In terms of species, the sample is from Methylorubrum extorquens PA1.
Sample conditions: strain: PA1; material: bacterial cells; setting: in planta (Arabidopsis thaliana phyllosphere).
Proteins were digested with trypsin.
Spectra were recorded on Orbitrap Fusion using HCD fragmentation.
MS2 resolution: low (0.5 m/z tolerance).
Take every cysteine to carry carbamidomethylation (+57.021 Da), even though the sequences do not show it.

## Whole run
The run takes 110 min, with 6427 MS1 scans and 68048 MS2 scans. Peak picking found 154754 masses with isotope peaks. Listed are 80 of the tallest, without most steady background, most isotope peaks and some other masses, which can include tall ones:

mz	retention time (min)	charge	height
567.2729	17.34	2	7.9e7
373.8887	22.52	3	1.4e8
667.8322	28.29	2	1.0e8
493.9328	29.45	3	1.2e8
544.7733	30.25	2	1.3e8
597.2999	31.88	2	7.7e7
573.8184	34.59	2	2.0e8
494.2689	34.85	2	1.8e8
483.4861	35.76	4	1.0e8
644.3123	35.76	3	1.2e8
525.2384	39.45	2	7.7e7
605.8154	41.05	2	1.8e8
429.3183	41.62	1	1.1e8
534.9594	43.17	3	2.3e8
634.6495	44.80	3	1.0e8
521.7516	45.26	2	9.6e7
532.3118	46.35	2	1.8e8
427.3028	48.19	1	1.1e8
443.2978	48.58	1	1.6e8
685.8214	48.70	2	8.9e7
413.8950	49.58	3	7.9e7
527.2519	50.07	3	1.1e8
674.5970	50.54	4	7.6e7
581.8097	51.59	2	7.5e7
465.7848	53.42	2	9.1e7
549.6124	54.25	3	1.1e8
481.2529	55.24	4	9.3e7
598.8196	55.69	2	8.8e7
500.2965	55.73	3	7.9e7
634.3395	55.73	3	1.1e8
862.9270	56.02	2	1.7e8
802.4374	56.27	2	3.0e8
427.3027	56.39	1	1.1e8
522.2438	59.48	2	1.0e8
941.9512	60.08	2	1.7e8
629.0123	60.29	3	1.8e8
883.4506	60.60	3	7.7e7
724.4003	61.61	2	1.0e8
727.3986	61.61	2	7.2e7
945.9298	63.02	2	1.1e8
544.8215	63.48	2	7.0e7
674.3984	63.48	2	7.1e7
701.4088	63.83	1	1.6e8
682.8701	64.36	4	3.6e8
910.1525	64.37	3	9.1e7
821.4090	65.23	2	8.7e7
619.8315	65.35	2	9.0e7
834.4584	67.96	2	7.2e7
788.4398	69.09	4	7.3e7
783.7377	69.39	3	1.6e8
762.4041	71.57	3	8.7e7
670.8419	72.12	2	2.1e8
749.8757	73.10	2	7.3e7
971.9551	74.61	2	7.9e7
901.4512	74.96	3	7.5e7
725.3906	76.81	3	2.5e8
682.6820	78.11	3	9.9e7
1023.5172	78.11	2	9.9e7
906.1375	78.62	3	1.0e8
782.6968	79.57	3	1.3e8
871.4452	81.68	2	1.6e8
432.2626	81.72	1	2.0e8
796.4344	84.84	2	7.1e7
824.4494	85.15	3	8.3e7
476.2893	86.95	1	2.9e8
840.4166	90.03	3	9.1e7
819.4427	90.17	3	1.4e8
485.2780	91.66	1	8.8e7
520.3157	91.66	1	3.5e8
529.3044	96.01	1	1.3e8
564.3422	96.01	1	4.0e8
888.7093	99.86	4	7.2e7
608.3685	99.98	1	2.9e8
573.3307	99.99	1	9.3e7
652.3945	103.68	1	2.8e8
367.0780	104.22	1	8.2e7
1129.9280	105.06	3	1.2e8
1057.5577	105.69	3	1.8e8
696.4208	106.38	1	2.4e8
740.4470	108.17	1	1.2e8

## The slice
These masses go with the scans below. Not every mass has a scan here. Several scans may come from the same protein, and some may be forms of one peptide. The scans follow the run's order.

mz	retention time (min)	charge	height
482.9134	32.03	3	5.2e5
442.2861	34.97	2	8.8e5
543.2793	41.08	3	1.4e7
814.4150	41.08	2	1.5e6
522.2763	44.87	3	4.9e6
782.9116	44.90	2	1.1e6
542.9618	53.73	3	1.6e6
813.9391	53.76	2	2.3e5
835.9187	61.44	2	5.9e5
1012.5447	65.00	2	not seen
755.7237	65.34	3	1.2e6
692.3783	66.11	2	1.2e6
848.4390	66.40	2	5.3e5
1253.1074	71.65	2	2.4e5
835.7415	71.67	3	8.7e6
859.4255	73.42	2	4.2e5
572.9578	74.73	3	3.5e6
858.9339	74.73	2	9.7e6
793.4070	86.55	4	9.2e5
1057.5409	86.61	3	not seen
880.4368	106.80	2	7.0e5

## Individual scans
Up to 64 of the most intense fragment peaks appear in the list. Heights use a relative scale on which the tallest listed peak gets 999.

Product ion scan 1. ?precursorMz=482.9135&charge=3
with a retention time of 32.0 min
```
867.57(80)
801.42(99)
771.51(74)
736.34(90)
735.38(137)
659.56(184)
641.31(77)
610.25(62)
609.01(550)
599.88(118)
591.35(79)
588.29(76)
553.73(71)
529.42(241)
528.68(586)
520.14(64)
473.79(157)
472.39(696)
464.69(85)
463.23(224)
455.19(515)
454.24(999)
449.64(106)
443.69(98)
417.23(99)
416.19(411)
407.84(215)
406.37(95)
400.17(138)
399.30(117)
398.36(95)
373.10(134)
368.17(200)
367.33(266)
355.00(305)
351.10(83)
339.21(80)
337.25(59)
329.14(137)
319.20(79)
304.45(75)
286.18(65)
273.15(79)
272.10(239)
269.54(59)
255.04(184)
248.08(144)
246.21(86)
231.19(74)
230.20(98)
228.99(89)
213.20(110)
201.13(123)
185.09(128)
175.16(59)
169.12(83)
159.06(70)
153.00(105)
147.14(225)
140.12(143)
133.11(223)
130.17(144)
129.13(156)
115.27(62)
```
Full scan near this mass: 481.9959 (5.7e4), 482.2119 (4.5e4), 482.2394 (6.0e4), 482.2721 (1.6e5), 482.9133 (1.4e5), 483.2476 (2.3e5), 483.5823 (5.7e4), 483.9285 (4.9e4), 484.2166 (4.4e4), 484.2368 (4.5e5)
Fragment ions: y1 = 147.14; y2 = 248.08; y3 = 319.20; y4 = 416.19; y7++ = 407.84; y8++ = 472.39; y9++ = 528.68; y10++ = 609.01; y10+++ = 406.37; y11++ = 659.56; y1-H2O = 129.13; y2-H2O = 230.20; y6-NH3 = 641.31; b3-H2O = 373.10; b10-H2O++ = 591.35; y4 13C = 417.23
Peptide matches:
* ETCLERIEPATK - 0.99
Protein: Tat pathway signal protein (TK0001_4377, A0A2N9AUH6, Methylorubrum extorquens)

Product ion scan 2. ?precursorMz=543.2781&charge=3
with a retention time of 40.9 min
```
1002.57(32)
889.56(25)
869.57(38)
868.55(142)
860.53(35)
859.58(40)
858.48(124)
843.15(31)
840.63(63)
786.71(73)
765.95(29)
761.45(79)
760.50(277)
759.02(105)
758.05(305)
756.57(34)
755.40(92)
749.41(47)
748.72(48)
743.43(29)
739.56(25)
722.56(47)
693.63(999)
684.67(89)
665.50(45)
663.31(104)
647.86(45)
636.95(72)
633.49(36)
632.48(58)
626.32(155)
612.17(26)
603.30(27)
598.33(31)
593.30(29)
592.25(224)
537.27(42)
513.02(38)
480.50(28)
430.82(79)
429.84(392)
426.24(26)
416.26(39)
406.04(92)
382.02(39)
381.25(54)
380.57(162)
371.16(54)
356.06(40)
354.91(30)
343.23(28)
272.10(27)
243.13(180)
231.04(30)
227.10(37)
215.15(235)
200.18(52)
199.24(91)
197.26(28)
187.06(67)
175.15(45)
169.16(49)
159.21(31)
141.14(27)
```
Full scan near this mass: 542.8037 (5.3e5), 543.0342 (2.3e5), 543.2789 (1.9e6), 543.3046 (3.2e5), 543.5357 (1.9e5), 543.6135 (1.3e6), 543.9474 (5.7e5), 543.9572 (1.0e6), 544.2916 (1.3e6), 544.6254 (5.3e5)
Fragment ions: y1 = 175.15; y3 = 406.04; y5 = 592.25; y6 = 663.31; y7 = 760.50; y7++ = 380.57; y9 = 1002.57; y11++ = 636.95; y12++ = 693.63; y13++ = 758.05; b2 = 243.13; b5 = 626.32; b6 = 739.56; b7 = 868.55; a2 = 215.15; y5 13C = 593.30; y7 13C = 761.45; b7 13C = 869.57
Peptide matches:
* IELNRLEPAGEACR - 0.99
Protein: Tat pathway signal protein (TK0001_4377, A0A2N9AUH6, Methylorubrum extorquens)

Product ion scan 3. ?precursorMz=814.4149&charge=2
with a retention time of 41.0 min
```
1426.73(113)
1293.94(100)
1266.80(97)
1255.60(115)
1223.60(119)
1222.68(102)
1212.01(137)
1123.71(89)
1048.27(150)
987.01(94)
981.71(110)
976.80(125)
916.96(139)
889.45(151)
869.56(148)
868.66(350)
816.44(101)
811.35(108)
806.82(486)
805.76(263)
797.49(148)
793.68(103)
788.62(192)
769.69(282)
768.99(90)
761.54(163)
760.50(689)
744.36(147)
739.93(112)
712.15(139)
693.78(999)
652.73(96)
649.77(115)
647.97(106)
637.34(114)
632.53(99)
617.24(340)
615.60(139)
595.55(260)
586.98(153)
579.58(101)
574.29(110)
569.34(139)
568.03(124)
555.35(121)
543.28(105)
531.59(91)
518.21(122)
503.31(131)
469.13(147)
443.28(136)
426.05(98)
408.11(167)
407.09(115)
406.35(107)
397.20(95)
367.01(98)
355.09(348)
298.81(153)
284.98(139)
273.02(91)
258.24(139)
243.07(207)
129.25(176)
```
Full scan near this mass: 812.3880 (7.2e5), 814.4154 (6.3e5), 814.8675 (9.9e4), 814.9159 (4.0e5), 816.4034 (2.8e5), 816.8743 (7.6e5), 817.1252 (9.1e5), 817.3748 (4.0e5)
The same neutral mass as scan 2, in a different charge state and at about the same time. Shared peaks include scan 2's b2, b7, y3, y7 and y12++.
Fragment ions: y3 = 406.35; y7 = 760.50; y8 = 889.45; y12++ = 693.78; b2 = 243.07; b7 = 868.66; b11 = 1222.68; b12 = 1293.94; y4-NH3 = 518.21; y5-H2O = 574.29; y11-NH3 = 1255.60; precursor-H2O++ = 805.76; y7 13C = 761.54; b7 13C = 869.56
Peptide matches:
* IELNRLEPAGEACR - 0.90
Protein: Tat pathway signal protein (TK0001_4377, A0A2N9AUH6, Methylorubrum extorquens)

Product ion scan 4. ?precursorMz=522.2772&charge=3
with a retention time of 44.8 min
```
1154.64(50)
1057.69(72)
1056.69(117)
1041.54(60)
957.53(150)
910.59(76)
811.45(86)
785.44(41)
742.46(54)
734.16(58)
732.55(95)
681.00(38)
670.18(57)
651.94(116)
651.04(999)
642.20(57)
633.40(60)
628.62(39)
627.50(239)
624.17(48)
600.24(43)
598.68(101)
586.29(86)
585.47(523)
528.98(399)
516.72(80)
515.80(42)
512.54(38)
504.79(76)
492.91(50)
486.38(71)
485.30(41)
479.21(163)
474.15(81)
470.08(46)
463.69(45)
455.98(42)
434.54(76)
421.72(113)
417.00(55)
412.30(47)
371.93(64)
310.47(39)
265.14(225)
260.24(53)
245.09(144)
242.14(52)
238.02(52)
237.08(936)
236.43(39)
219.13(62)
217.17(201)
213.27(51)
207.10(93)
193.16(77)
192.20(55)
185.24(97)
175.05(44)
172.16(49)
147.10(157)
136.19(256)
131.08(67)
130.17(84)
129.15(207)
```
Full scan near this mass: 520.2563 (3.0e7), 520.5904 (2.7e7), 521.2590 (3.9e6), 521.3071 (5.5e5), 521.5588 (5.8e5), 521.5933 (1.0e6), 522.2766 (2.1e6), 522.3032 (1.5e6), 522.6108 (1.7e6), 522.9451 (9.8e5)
Fragment ions: y1 = 147.10; y2 = 260.24; y5 = 485.30; y8++ = 421.72; y9 = 957.53; y9++ = 479.21; y10 = 1056.69; y10++ = 528.98; y11++ = 585.47; y12++ = 651.04; y13++ = 732.55; b2 = 265.14; y1-H2O = 129.15; y2-H2O = 242.14; a2 = 237.08; precursor-H2O+++ = 516.72; imm. Y = 136.19; y10 13C = 1057.69
Peptide matches:
* TYMLVDNSRGPALK - 0.99
Protein: Tat pathway signal protein (TK0001_4377, A0A2N9AUH6, Methylorubrum extorquens)

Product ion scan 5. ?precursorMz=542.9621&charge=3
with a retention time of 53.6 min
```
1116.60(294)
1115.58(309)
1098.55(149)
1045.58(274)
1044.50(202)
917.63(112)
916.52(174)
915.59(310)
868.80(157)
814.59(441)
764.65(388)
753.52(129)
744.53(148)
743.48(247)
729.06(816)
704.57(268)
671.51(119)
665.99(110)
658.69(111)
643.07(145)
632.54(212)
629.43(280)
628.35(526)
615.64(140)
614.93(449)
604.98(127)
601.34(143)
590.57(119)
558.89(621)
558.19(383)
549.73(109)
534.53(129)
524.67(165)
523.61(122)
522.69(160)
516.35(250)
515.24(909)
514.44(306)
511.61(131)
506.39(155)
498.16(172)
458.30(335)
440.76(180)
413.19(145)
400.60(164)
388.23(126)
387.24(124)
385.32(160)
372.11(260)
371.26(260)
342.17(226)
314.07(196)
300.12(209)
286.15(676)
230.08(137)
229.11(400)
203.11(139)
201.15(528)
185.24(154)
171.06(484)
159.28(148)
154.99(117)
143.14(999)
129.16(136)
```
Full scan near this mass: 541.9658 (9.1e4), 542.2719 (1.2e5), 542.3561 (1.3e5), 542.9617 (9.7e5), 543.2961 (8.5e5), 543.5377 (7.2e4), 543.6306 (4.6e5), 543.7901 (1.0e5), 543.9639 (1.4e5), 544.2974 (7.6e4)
Fragment ions: y4 = 515.24; y5 = 628.35; y6 = 743.48; y7 = 814.59; y8 = 915.59; y8++ = 458.30; y9 = 1044.50; y9++ = 522.69; y10 = 1115.58; y10++ = 558.19; y11++ = 614.93; y12++ = 671.51; y13++ = 729.06; y14++ = 764.65; b2 = 171.06; b3 = 286.15; y1-H2O = 129.16; a2 = 143.14; a4 = 371.26; y4 13C = 516.35; y5 13C = 629.43; y6 13C = 744.53; y8 13C = 916.52
Peptide matches:
* VADIIAETADIPRDK - 0.99
Protein: Acyl carrier protein (acpXL, A0A1S1P5J8, Methylorubrum extorquens)

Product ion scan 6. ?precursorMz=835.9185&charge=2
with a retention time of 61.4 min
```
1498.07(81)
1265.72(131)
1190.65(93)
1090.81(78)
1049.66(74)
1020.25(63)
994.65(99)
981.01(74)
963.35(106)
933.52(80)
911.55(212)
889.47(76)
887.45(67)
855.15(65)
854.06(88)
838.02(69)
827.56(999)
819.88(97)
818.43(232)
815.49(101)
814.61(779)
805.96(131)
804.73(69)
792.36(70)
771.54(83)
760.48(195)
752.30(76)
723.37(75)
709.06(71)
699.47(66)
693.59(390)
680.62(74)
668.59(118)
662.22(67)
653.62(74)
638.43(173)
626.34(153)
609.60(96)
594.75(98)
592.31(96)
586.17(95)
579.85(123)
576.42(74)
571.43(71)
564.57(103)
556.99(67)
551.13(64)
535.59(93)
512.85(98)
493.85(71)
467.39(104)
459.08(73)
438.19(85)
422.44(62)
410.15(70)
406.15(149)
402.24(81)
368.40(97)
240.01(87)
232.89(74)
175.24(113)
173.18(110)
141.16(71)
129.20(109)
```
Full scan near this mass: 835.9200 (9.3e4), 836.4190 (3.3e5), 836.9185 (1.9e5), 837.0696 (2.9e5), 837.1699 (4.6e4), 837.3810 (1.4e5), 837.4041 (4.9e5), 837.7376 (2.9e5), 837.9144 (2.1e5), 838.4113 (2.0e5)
Compared with scan 3, the neutral mass is about 43.01 Da heavier. Recurring here: that scan's y3, y7, y8 and y12++. Shifted by that mass: that scan's b7 to 911.55, b11 to 1265.72.
Fragment ions: y1 = 175.24; y3 = 406.15; y5 = 592.31; y7 = 760.48; y8 = 889.47; y10++ = 579.85; y12++ = 693.59; b7 = 911.55; b11 = 1265.72; a1 = 129.20
Peptide matches:
* [Carbamyl]-IELNRLEPAGEACR - 0.55
Protein: Tat pathway signal protein (TK0001_4377, A0A2N9AUH6, Methylorubrum extorquens), if the peptide is right

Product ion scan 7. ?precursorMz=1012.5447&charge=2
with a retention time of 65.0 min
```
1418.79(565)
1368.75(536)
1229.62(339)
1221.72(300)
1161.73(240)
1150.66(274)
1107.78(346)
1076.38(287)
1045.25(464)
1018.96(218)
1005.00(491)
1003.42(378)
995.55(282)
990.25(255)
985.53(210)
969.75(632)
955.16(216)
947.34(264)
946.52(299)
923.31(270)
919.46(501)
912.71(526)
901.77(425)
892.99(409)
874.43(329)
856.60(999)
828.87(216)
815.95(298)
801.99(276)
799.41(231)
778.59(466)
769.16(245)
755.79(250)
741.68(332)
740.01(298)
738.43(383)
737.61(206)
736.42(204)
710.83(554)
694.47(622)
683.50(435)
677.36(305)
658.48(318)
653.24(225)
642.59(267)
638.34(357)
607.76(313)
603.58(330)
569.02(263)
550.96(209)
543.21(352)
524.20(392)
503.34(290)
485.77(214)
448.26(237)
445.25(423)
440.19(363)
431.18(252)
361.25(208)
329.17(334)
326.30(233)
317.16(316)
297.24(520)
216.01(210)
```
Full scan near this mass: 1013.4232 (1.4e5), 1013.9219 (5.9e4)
Fragment ions: y3 = 431.18; y6 = 658.48; y10 = 1150.66; y11 = 1221.72; y12 = 1368.75; y13++ = 741.68; y16++ = 912.71; b3 = 329.17; b5 = 543.21; b8 = 874.43; b10++ = 569.02; y9-H2O = 985.53; b6-H2O = 638.34
Peptide matches:
* SLKVDLFAFDTEGVAQKR - 0.99
Protein: Tat pathway signal protein (TK0001_4377, A0A2N9AUH6, Methylorubrum extorquens)

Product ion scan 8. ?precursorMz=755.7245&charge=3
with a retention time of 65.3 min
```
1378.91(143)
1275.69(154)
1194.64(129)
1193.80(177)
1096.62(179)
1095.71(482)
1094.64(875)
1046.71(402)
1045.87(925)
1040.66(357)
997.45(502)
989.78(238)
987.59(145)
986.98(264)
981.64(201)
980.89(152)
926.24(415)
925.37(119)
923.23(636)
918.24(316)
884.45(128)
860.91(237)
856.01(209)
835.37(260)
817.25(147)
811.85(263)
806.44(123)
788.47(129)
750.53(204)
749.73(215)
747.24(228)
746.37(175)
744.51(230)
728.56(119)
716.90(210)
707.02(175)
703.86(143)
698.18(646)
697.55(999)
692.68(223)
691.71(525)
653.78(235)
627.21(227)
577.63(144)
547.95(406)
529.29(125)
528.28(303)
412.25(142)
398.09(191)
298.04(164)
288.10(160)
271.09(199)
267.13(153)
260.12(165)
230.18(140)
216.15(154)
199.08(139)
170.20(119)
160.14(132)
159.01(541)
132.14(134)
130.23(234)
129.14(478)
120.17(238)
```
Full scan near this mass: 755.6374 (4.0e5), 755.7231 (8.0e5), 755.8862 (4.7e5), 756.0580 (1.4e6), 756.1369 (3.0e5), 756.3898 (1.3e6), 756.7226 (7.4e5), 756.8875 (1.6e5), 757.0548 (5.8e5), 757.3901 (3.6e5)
Fragment ions: y2 = 260.12; y7 = 926.24; y8 = 997.45; y9 = 1094.64; y9++ = 547.95; y14++ = 811.85; y15++ = 860.91; y16++ = 925.37; y17++ = 989.78; b2 = 288.10; y1-H2O = 129.14; b3-H2O = 398.09; b5-NH3 = 627.21; precursor-H2O+++ = 749.73; imm. F = 120.17; imm. W = 159.01; y9 13C = 1095.71
Peptide matches:
* WTQEVNEGKVPAEQYFVLK - 0.99
Protein: Acyl carrier protein (acpXL, A0A1S1P5J8, Methylorubrum extorquens)

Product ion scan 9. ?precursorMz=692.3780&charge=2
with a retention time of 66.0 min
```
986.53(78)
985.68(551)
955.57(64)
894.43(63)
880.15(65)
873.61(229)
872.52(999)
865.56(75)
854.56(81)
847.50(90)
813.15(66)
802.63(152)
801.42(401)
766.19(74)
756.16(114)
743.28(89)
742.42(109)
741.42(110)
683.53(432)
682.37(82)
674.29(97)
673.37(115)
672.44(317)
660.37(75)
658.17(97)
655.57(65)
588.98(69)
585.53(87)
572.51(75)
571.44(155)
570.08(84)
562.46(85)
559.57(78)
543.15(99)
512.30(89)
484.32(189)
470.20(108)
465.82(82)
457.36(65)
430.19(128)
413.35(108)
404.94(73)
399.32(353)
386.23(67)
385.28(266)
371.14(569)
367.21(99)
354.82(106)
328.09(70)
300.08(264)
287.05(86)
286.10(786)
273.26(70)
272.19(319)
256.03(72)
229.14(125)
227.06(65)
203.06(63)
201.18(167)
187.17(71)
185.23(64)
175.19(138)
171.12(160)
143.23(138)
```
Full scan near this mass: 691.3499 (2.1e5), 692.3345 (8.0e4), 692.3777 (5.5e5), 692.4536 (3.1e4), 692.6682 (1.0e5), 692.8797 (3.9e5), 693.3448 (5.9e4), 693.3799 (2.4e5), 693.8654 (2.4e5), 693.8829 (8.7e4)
Compared with scan 5, this peptide measures about 243.12 Da lighter. Recurring here: that scan's b2 and b3. Shifted by that mass: that scan's y4 to 272.19 (y2 here), y5 to 385.28 (y3 here), y7 to 571.44 (y5 here), y8 to 672.44 (y6 here), y9 to 801.42 (y7 here).
Fragment ions: y1 = 175.19; y2 = 272.19; y3 = 385.28; y5 = 571.44; y6 = 672.44; y7 = 801.42; y8 = 872.52; y9 = 985.68; b2 = 171.12; b3 = 286.10; b4 = 399.32; b5 = 512.30; y3-H2O = 367.21; a2 = 143.23; a5 or y9-H2O++ = 484.32; precursor-H2O++ = 683.53; y3 13C = 386.23; y5 13C = 572.51; y6 13C = 673.37; y8 13C = 873.61; y9 13C = 986.53
Peptide matches:
* VADIIAETADIPR - 0.99
Protein: Acyl carrier protein (acpXL, A0A1S1P5J8, Methylorubrum extorquens)

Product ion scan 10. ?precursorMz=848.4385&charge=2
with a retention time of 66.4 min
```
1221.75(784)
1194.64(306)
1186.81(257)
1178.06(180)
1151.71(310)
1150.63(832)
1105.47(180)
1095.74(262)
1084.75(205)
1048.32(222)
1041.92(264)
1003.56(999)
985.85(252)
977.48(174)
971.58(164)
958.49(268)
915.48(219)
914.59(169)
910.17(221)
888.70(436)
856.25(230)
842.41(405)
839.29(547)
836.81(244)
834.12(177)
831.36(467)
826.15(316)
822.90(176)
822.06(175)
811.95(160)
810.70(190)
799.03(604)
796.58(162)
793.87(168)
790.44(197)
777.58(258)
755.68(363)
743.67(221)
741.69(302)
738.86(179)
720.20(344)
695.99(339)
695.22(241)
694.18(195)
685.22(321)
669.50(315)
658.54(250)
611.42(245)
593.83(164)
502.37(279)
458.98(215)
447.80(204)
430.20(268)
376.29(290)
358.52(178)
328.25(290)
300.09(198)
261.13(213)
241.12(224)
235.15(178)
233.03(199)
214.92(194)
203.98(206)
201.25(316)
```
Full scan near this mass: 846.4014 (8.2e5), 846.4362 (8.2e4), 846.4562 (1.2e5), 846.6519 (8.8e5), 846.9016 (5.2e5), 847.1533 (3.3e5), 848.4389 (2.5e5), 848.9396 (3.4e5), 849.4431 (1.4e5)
Compared with scan 7, the neutral mass is about 328.21 Da lighter. Shared peaks include scan 7's y6, y10, y11 and y13++.
Fragment ions: y4 = 502.37; y6 = 658.54; y8 = 888.70; y9 = 1003.56; y10 = 1150.63; y11 = 1221.75; y11++ = 611.42; y12++ = 685.22; y13++ = 741.69; y14++ = 799.03; b3 = 328.25; b11 = 1194.64; b7-H2O = 790.44; precursor-H2O++ = 839.29; y10 13C = 1151.71
Peptide matches:
* VDLFAFDTEGVAQKR - 0.99
Protein: Tat pathway signal protein (TK0001_4377, A0A2N9AUH6, Methylorubrum extorquens)

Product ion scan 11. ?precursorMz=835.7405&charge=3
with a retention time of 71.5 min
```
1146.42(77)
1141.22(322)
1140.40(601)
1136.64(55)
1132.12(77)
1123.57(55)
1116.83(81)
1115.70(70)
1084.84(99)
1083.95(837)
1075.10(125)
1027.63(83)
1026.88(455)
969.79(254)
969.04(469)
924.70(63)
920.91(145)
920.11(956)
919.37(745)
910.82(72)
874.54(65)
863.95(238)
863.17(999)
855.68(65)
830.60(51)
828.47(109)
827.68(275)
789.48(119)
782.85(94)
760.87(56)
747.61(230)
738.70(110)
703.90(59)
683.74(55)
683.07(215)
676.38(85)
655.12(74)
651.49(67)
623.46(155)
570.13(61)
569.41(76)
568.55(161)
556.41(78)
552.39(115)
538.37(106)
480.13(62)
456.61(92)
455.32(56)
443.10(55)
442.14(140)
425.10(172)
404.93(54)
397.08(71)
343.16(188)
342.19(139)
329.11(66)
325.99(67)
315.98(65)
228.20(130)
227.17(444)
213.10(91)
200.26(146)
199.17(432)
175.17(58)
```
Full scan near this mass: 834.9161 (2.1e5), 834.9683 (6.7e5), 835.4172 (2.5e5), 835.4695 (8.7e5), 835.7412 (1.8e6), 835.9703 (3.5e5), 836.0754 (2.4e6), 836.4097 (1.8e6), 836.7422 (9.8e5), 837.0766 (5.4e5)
Fragment ions: y1 = 175.17; y9++ = 568.55; y12++ = 683.07; y13++ = 747.61; y14++ = 827.68; y15++ = 863.17; y16++ = 919.37; y17++ = 969.04; y18++ = 1026.88; y19++ = 1083.95; y20++ = 1140.40; b2 = 227.17; y6-H2O = 789.48; b6-NH3 = 651.49; b10-H2O = 1123.57; a2 = 199.17; b5-NH3 or y14+++ = 552.39
Peptide matches:
* LLLNDVLACEGGDATRETCLER - 0.99
Protein: Tat pathway signal protein (TK0001_4377, A0A2N9AUH6, Methylorubrum extorquens)

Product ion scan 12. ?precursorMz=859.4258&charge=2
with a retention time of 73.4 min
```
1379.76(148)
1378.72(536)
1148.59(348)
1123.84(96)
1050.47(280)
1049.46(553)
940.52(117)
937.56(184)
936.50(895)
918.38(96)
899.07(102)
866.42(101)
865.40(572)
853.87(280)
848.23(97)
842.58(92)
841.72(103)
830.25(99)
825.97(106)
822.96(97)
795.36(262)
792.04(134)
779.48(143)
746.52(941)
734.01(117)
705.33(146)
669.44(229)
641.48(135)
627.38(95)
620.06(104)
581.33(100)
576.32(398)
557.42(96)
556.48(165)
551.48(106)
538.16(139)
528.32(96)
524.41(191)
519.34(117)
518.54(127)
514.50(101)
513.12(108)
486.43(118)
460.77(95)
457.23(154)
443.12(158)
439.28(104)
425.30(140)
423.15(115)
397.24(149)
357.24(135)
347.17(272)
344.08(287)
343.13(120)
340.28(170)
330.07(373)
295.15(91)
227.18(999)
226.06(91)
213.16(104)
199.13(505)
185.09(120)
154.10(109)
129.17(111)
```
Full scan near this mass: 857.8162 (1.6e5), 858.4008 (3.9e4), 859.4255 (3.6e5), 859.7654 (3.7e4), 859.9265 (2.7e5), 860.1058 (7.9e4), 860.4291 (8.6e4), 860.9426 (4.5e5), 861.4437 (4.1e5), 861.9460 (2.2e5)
Fragment ions: y3 = 347.17; y5 = 519.34; y6 = 576.32; y7 = 705.33; y8 = 865.40; y9 = 936.50; y10 = 1049.46; y11 = 1148.59; y13 = 1378.72; y14++ = 746.52; b2 = 227.18; b3 = 340.28; b6 = 669.44; y9-H2O = 918.38; a2 = 199.13; a6 = 641.48; y8 13C = 866.42; y9 13C = 937.56; y10 13C = 1050.47; y13 13C = 1379.76
Peptide matches:
* LLLN[Deamidated]DVLACEGGDATR - 0.98
Protein: Tat pathway signal protein (TK0001_4377, A0A2N9AUH6, Methylorubrum extorquens)

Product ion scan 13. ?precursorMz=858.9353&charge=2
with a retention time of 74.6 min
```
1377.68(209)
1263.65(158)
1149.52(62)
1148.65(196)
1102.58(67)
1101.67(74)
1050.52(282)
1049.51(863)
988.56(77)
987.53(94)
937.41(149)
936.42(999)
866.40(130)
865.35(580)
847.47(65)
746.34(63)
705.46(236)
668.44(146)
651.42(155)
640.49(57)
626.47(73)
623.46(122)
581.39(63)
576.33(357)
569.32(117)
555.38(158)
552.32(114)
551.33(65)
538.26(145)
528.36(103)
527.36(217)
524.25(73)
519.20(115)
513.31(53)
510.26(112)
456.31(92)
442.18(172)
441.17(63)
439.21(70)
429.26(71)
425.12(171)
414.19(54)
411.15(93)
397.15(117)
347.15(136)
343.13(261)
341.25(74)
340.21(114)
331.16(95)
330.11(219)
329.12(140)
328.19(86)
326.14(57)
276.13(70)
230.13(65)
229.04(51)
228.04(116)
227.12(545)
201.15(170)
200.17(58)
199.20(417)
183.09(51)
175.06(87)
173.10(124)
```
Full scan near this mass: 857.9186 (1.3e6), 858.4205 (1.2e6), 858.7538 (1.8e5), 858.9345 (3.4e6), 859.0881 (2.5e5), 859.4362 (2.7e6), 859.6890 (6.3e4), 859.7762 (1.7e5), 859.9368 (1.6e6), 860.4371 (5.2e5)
Compared with scan 12, the neutral mass is about 0.98 Da lighter. The peaks in common include scan 12's y5, y6, y7, y8, y9, y10, y11 and y14++.
Fragment ions: y1 = 175.06; y2 = 276.13; y3 = 347.15; y5 = 519.20; y6 = 576.33; y7 = 705.46; y8 = 865.35; y9 = 936.42; y10 = 1049.51; y11 = 1148.65; y12 = 1263.65; y13 = 1377.68; y14++ = 746.34; b2 = 227.12; b3 = 340.21; b5 = 569.32; b6 = 668.44; y8-H2O = 847.47; y12-H2O++ = 623.46; b5-H2O = 551.33; b5-NH3 = 552.32; b6-NH3 = 651.42; a2 = 199.20; a6 = 640.49; y8 13C = 866.40; y9 13C = 937.41; y10 13C = 1050.52; y11 13C = 1149.52
Peptide matches:
* LLLNDVLACEGGDATR - 0.99
Protein: Tat pathway signal protein (TK0001_4377, A0A2N9AUH6, Methylorubrum extorquens)

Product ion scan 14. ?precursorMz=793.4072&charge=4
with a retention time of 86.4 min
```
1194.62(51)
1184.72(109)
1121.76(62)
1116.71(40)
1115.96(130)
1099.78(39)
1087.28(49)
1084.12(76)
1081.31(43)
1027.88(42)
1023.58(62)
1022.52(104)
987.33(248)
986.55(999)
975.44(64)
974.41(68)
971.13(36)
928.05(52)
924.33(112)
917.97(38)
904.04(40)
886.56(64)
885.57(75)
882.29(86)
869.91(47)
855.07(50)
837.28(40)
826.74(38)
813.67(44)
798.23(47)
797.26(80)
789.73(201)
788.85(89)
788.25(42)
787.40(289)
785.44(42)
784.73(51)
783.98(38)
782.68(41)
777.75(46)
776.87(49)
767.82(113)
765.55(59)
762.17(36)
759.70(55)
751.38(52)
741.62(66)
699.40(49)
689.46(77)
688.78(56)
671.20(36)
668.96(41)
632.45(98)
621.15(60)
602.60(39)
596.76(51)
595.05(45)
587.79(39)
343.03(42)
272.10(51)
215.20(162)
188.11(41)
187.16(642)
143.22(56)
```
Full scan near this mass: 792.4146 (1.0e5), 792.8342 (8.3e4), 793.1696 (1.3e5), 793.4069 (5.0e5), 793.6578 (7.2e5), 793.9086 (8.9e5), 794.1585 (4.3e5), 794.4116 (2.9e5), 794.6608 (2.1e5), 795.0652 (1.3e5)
Fragment ions: y6 = 699.40; y7 = 885.57; y8 = 1022.52; y9 = 1121.76; y11++ = 632.45; y14++ = 797.26; y16++ = 882.29; y20++ = 1087.28; y21++ = 1115.96; y28+++ = 986.55; b2 = 215.20; b8-NH3 = 787.40; a2 = 187.16; y26+++ or b9-NH3 = 924.33; b8-NH3 13C = 788.25; y8 13C = 1023.58
Peptide matches:
* TIGEFNAAHGPEAIGLTDLAAVHWNLEAPR - 0.99
Protein: Phosphoenolpyruvate carboxykinase (ATP) (pckA, A9W382, Methylorubrum extorquens)

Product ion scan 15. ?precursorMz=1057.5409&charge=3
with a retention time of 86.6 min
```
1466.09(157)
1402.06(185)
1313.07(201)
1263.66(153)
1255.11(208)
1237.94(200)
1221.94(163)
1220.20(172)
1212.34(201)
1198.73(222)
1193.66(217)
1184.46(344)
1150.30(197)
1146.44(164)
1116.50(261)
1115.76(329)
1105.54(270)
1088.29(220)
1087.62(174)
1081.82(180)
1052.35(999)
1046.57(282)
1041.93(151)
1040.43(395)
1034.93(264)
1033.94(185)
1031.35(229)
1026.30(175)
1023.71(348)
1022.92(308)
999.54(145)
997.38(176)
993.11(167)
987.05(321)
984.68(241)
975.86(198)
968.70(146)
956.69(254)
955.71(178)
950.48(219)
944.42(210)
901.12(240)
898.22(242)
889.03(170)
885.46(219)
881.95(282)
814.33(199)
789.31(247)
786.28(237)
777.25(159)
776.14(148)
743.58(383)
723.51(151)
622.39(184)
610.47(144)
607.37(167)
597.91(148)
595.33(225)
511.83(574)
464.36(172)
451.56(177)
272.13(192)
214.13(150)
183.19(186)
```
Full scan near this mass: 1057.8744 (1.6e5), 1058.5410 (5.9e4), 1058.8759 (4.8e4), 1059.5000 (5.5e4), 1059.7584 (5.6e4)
The same neutral mass as scan 14, in a different charge state and at about the same time. Recurring here: that scan's y7, y16++ and y21++.
Fragment ions: y7 = 885.46; y8++ = 511.83; y11 = 1263.66; y16++ = 881.95; y21++ = 1115.76; y22++ = 1184.46; y24++ = 1255.11; b18++ = 898.22; b8-H2O = 786.28; b18-H2O++ = 889.03; y2 or b3 = 272.13
Peptide matches:
* TIGEFNAAHGPEAIGLTDLAAVHWNLEAPR - 0.90
Protein: Phosphoenolpyruvate carboxykinase (ATP) (pckA, A9W382, Methylorubrum extorquens)

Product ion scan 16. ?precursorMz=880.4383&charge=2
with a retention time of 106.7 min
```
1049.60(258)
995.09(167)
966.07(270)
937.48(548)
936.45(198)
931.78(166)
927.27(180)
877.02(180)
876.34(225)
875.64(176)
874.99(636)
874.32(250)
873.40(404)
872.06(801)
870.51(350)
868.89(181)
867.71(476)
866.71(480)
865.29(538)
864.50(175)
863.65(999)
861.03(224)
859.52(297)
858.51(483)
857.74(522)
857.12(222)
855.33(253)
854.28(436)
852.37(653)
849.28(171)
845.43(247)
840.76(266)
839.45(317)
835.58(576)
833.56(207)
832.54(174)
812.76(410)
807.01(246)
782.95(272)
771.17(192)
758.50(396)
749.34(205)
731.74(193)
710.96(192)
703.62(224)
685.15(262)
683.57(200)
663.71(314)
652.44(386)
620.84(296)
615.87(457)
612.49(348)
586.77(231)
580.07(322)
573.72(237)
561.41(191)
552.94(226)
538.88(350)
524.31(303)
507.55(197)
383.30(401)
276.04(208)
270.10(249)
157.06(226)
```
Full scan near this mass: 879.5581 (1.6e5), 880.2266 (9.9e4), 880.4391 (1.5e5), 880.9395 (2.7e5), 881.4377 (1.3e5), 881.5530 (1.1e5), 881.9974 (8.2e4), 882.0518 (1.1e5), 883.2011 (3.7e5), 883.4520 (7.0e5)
Fragment ions: y2 = 276.04; y8 = 865.29; y9 = 936.45; y10 = 1049.60; b1 = 157.06; b2 = 270.10; b3 = 383.30; b5 = 612.49; a6 = 683.57
Peptide matches:
* [Carbamyl]-LLLNDVLACEGGDATR - 0.40
Protein: Tat pathway signal protein (TK0001_4377, A0A2N9AUH6, Methylorubrum extorquens), if the peptide is right

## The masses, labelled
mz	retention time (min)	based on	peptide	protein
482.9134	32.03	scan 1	ETCLERIEPATK	Tat pathway signal protein (A0A2N9AUH6)
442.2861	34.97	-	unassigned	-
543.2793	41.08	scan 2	IELNRLEPAGEACR	Tat pathway signal protein (A0A2N9AUH6)
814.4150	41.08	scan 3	IELNRLEPAGEACR	Tat pathway signal protein (A0A2N9AUH6)
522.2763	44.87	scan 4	TYMLVDNSRGPALK	Tat pathway signal protein (A0A2N9AUH6)
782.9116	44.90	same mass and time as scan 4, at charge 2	TYMLVDNSRGPALK	Tat pathway signal protein (A0A2N9AUH6)
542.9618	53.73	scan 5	VADIIAETADIPRDK	acpXL
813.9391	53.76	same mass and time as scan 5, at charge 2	VADIIAETADIPRDK	acpXL
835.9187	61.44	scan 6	[Carbamyl]-IELNRLEPAGEACR (uncertain)	Tat pathway signal protein (A0A2N9AUH6), if the peptide is right
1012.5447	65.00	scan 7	SLKVDLFAFDTEGVAQKR	Tat pathway signal protein (A0A2N9AUH6)
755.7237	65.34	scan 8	WTQEVNEGKVPAEQYFVLK	acpXL
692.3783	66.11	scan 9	VADIIAETADIPR	acpXL
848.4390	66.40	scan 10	VDLFAFDTEGVAQKR	Tat pathway signal protein (A0A2N9AUH6)
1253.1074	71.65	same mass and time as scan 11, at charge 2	LLLNDVLACEGGDATRETCLER	Tat pathway signal protein (A0A2N9AUH6)
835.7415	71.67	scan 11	LLLNDVLACEGGDATRETCLER	Tat pathway signal protein (A0A2N9AUH6)
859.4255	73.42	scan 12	LLLN[Deamidated]DVLACEGGDATR	Tat pathway signal protein (A0A2N9AUH6)
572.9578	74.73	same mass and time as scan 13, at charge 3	LLLNDVLACEGGDATR	Tat pathway signal protein (A0A2N9AUH6)
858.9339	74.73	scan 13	LLLNDVLACEGGDATR	Tat pathway signal protein (A0A2N9AUH6)
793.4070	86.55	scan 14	TIGEFNAAHGPEAIGLTDLAAVHWNLEAPR	pckA
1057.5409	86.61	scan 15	TIGEFNAAHGPEAIGLTDLAAVHWNLEAPR	pckA
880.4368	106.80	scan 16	[Carbamyl]-LLLNDVLACEGGDATR (only a guess)	Tat pathway signal protein (A0A2N9AUH6), if the peptide is right

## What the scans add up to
- Scans 1, 2, 3, 4, 7, 10, 11, 12 and 13: 7 peptides of Tat pathway signal protein (TK0001_4377, A0A2N9AUH6, Methylorubrum extorquens). These scans cover residues 50-95 and 126-153 of its 160 residues. Scans 6 and 16 may belong here too.
- Scans 5, 8 and 9: 3 peptides of Acyl carrier protein (acpXL, A0A1S1P5J8, Methylorubrum extorquens). These scans cover residues 11-25 and 63-81 of its 98 residues.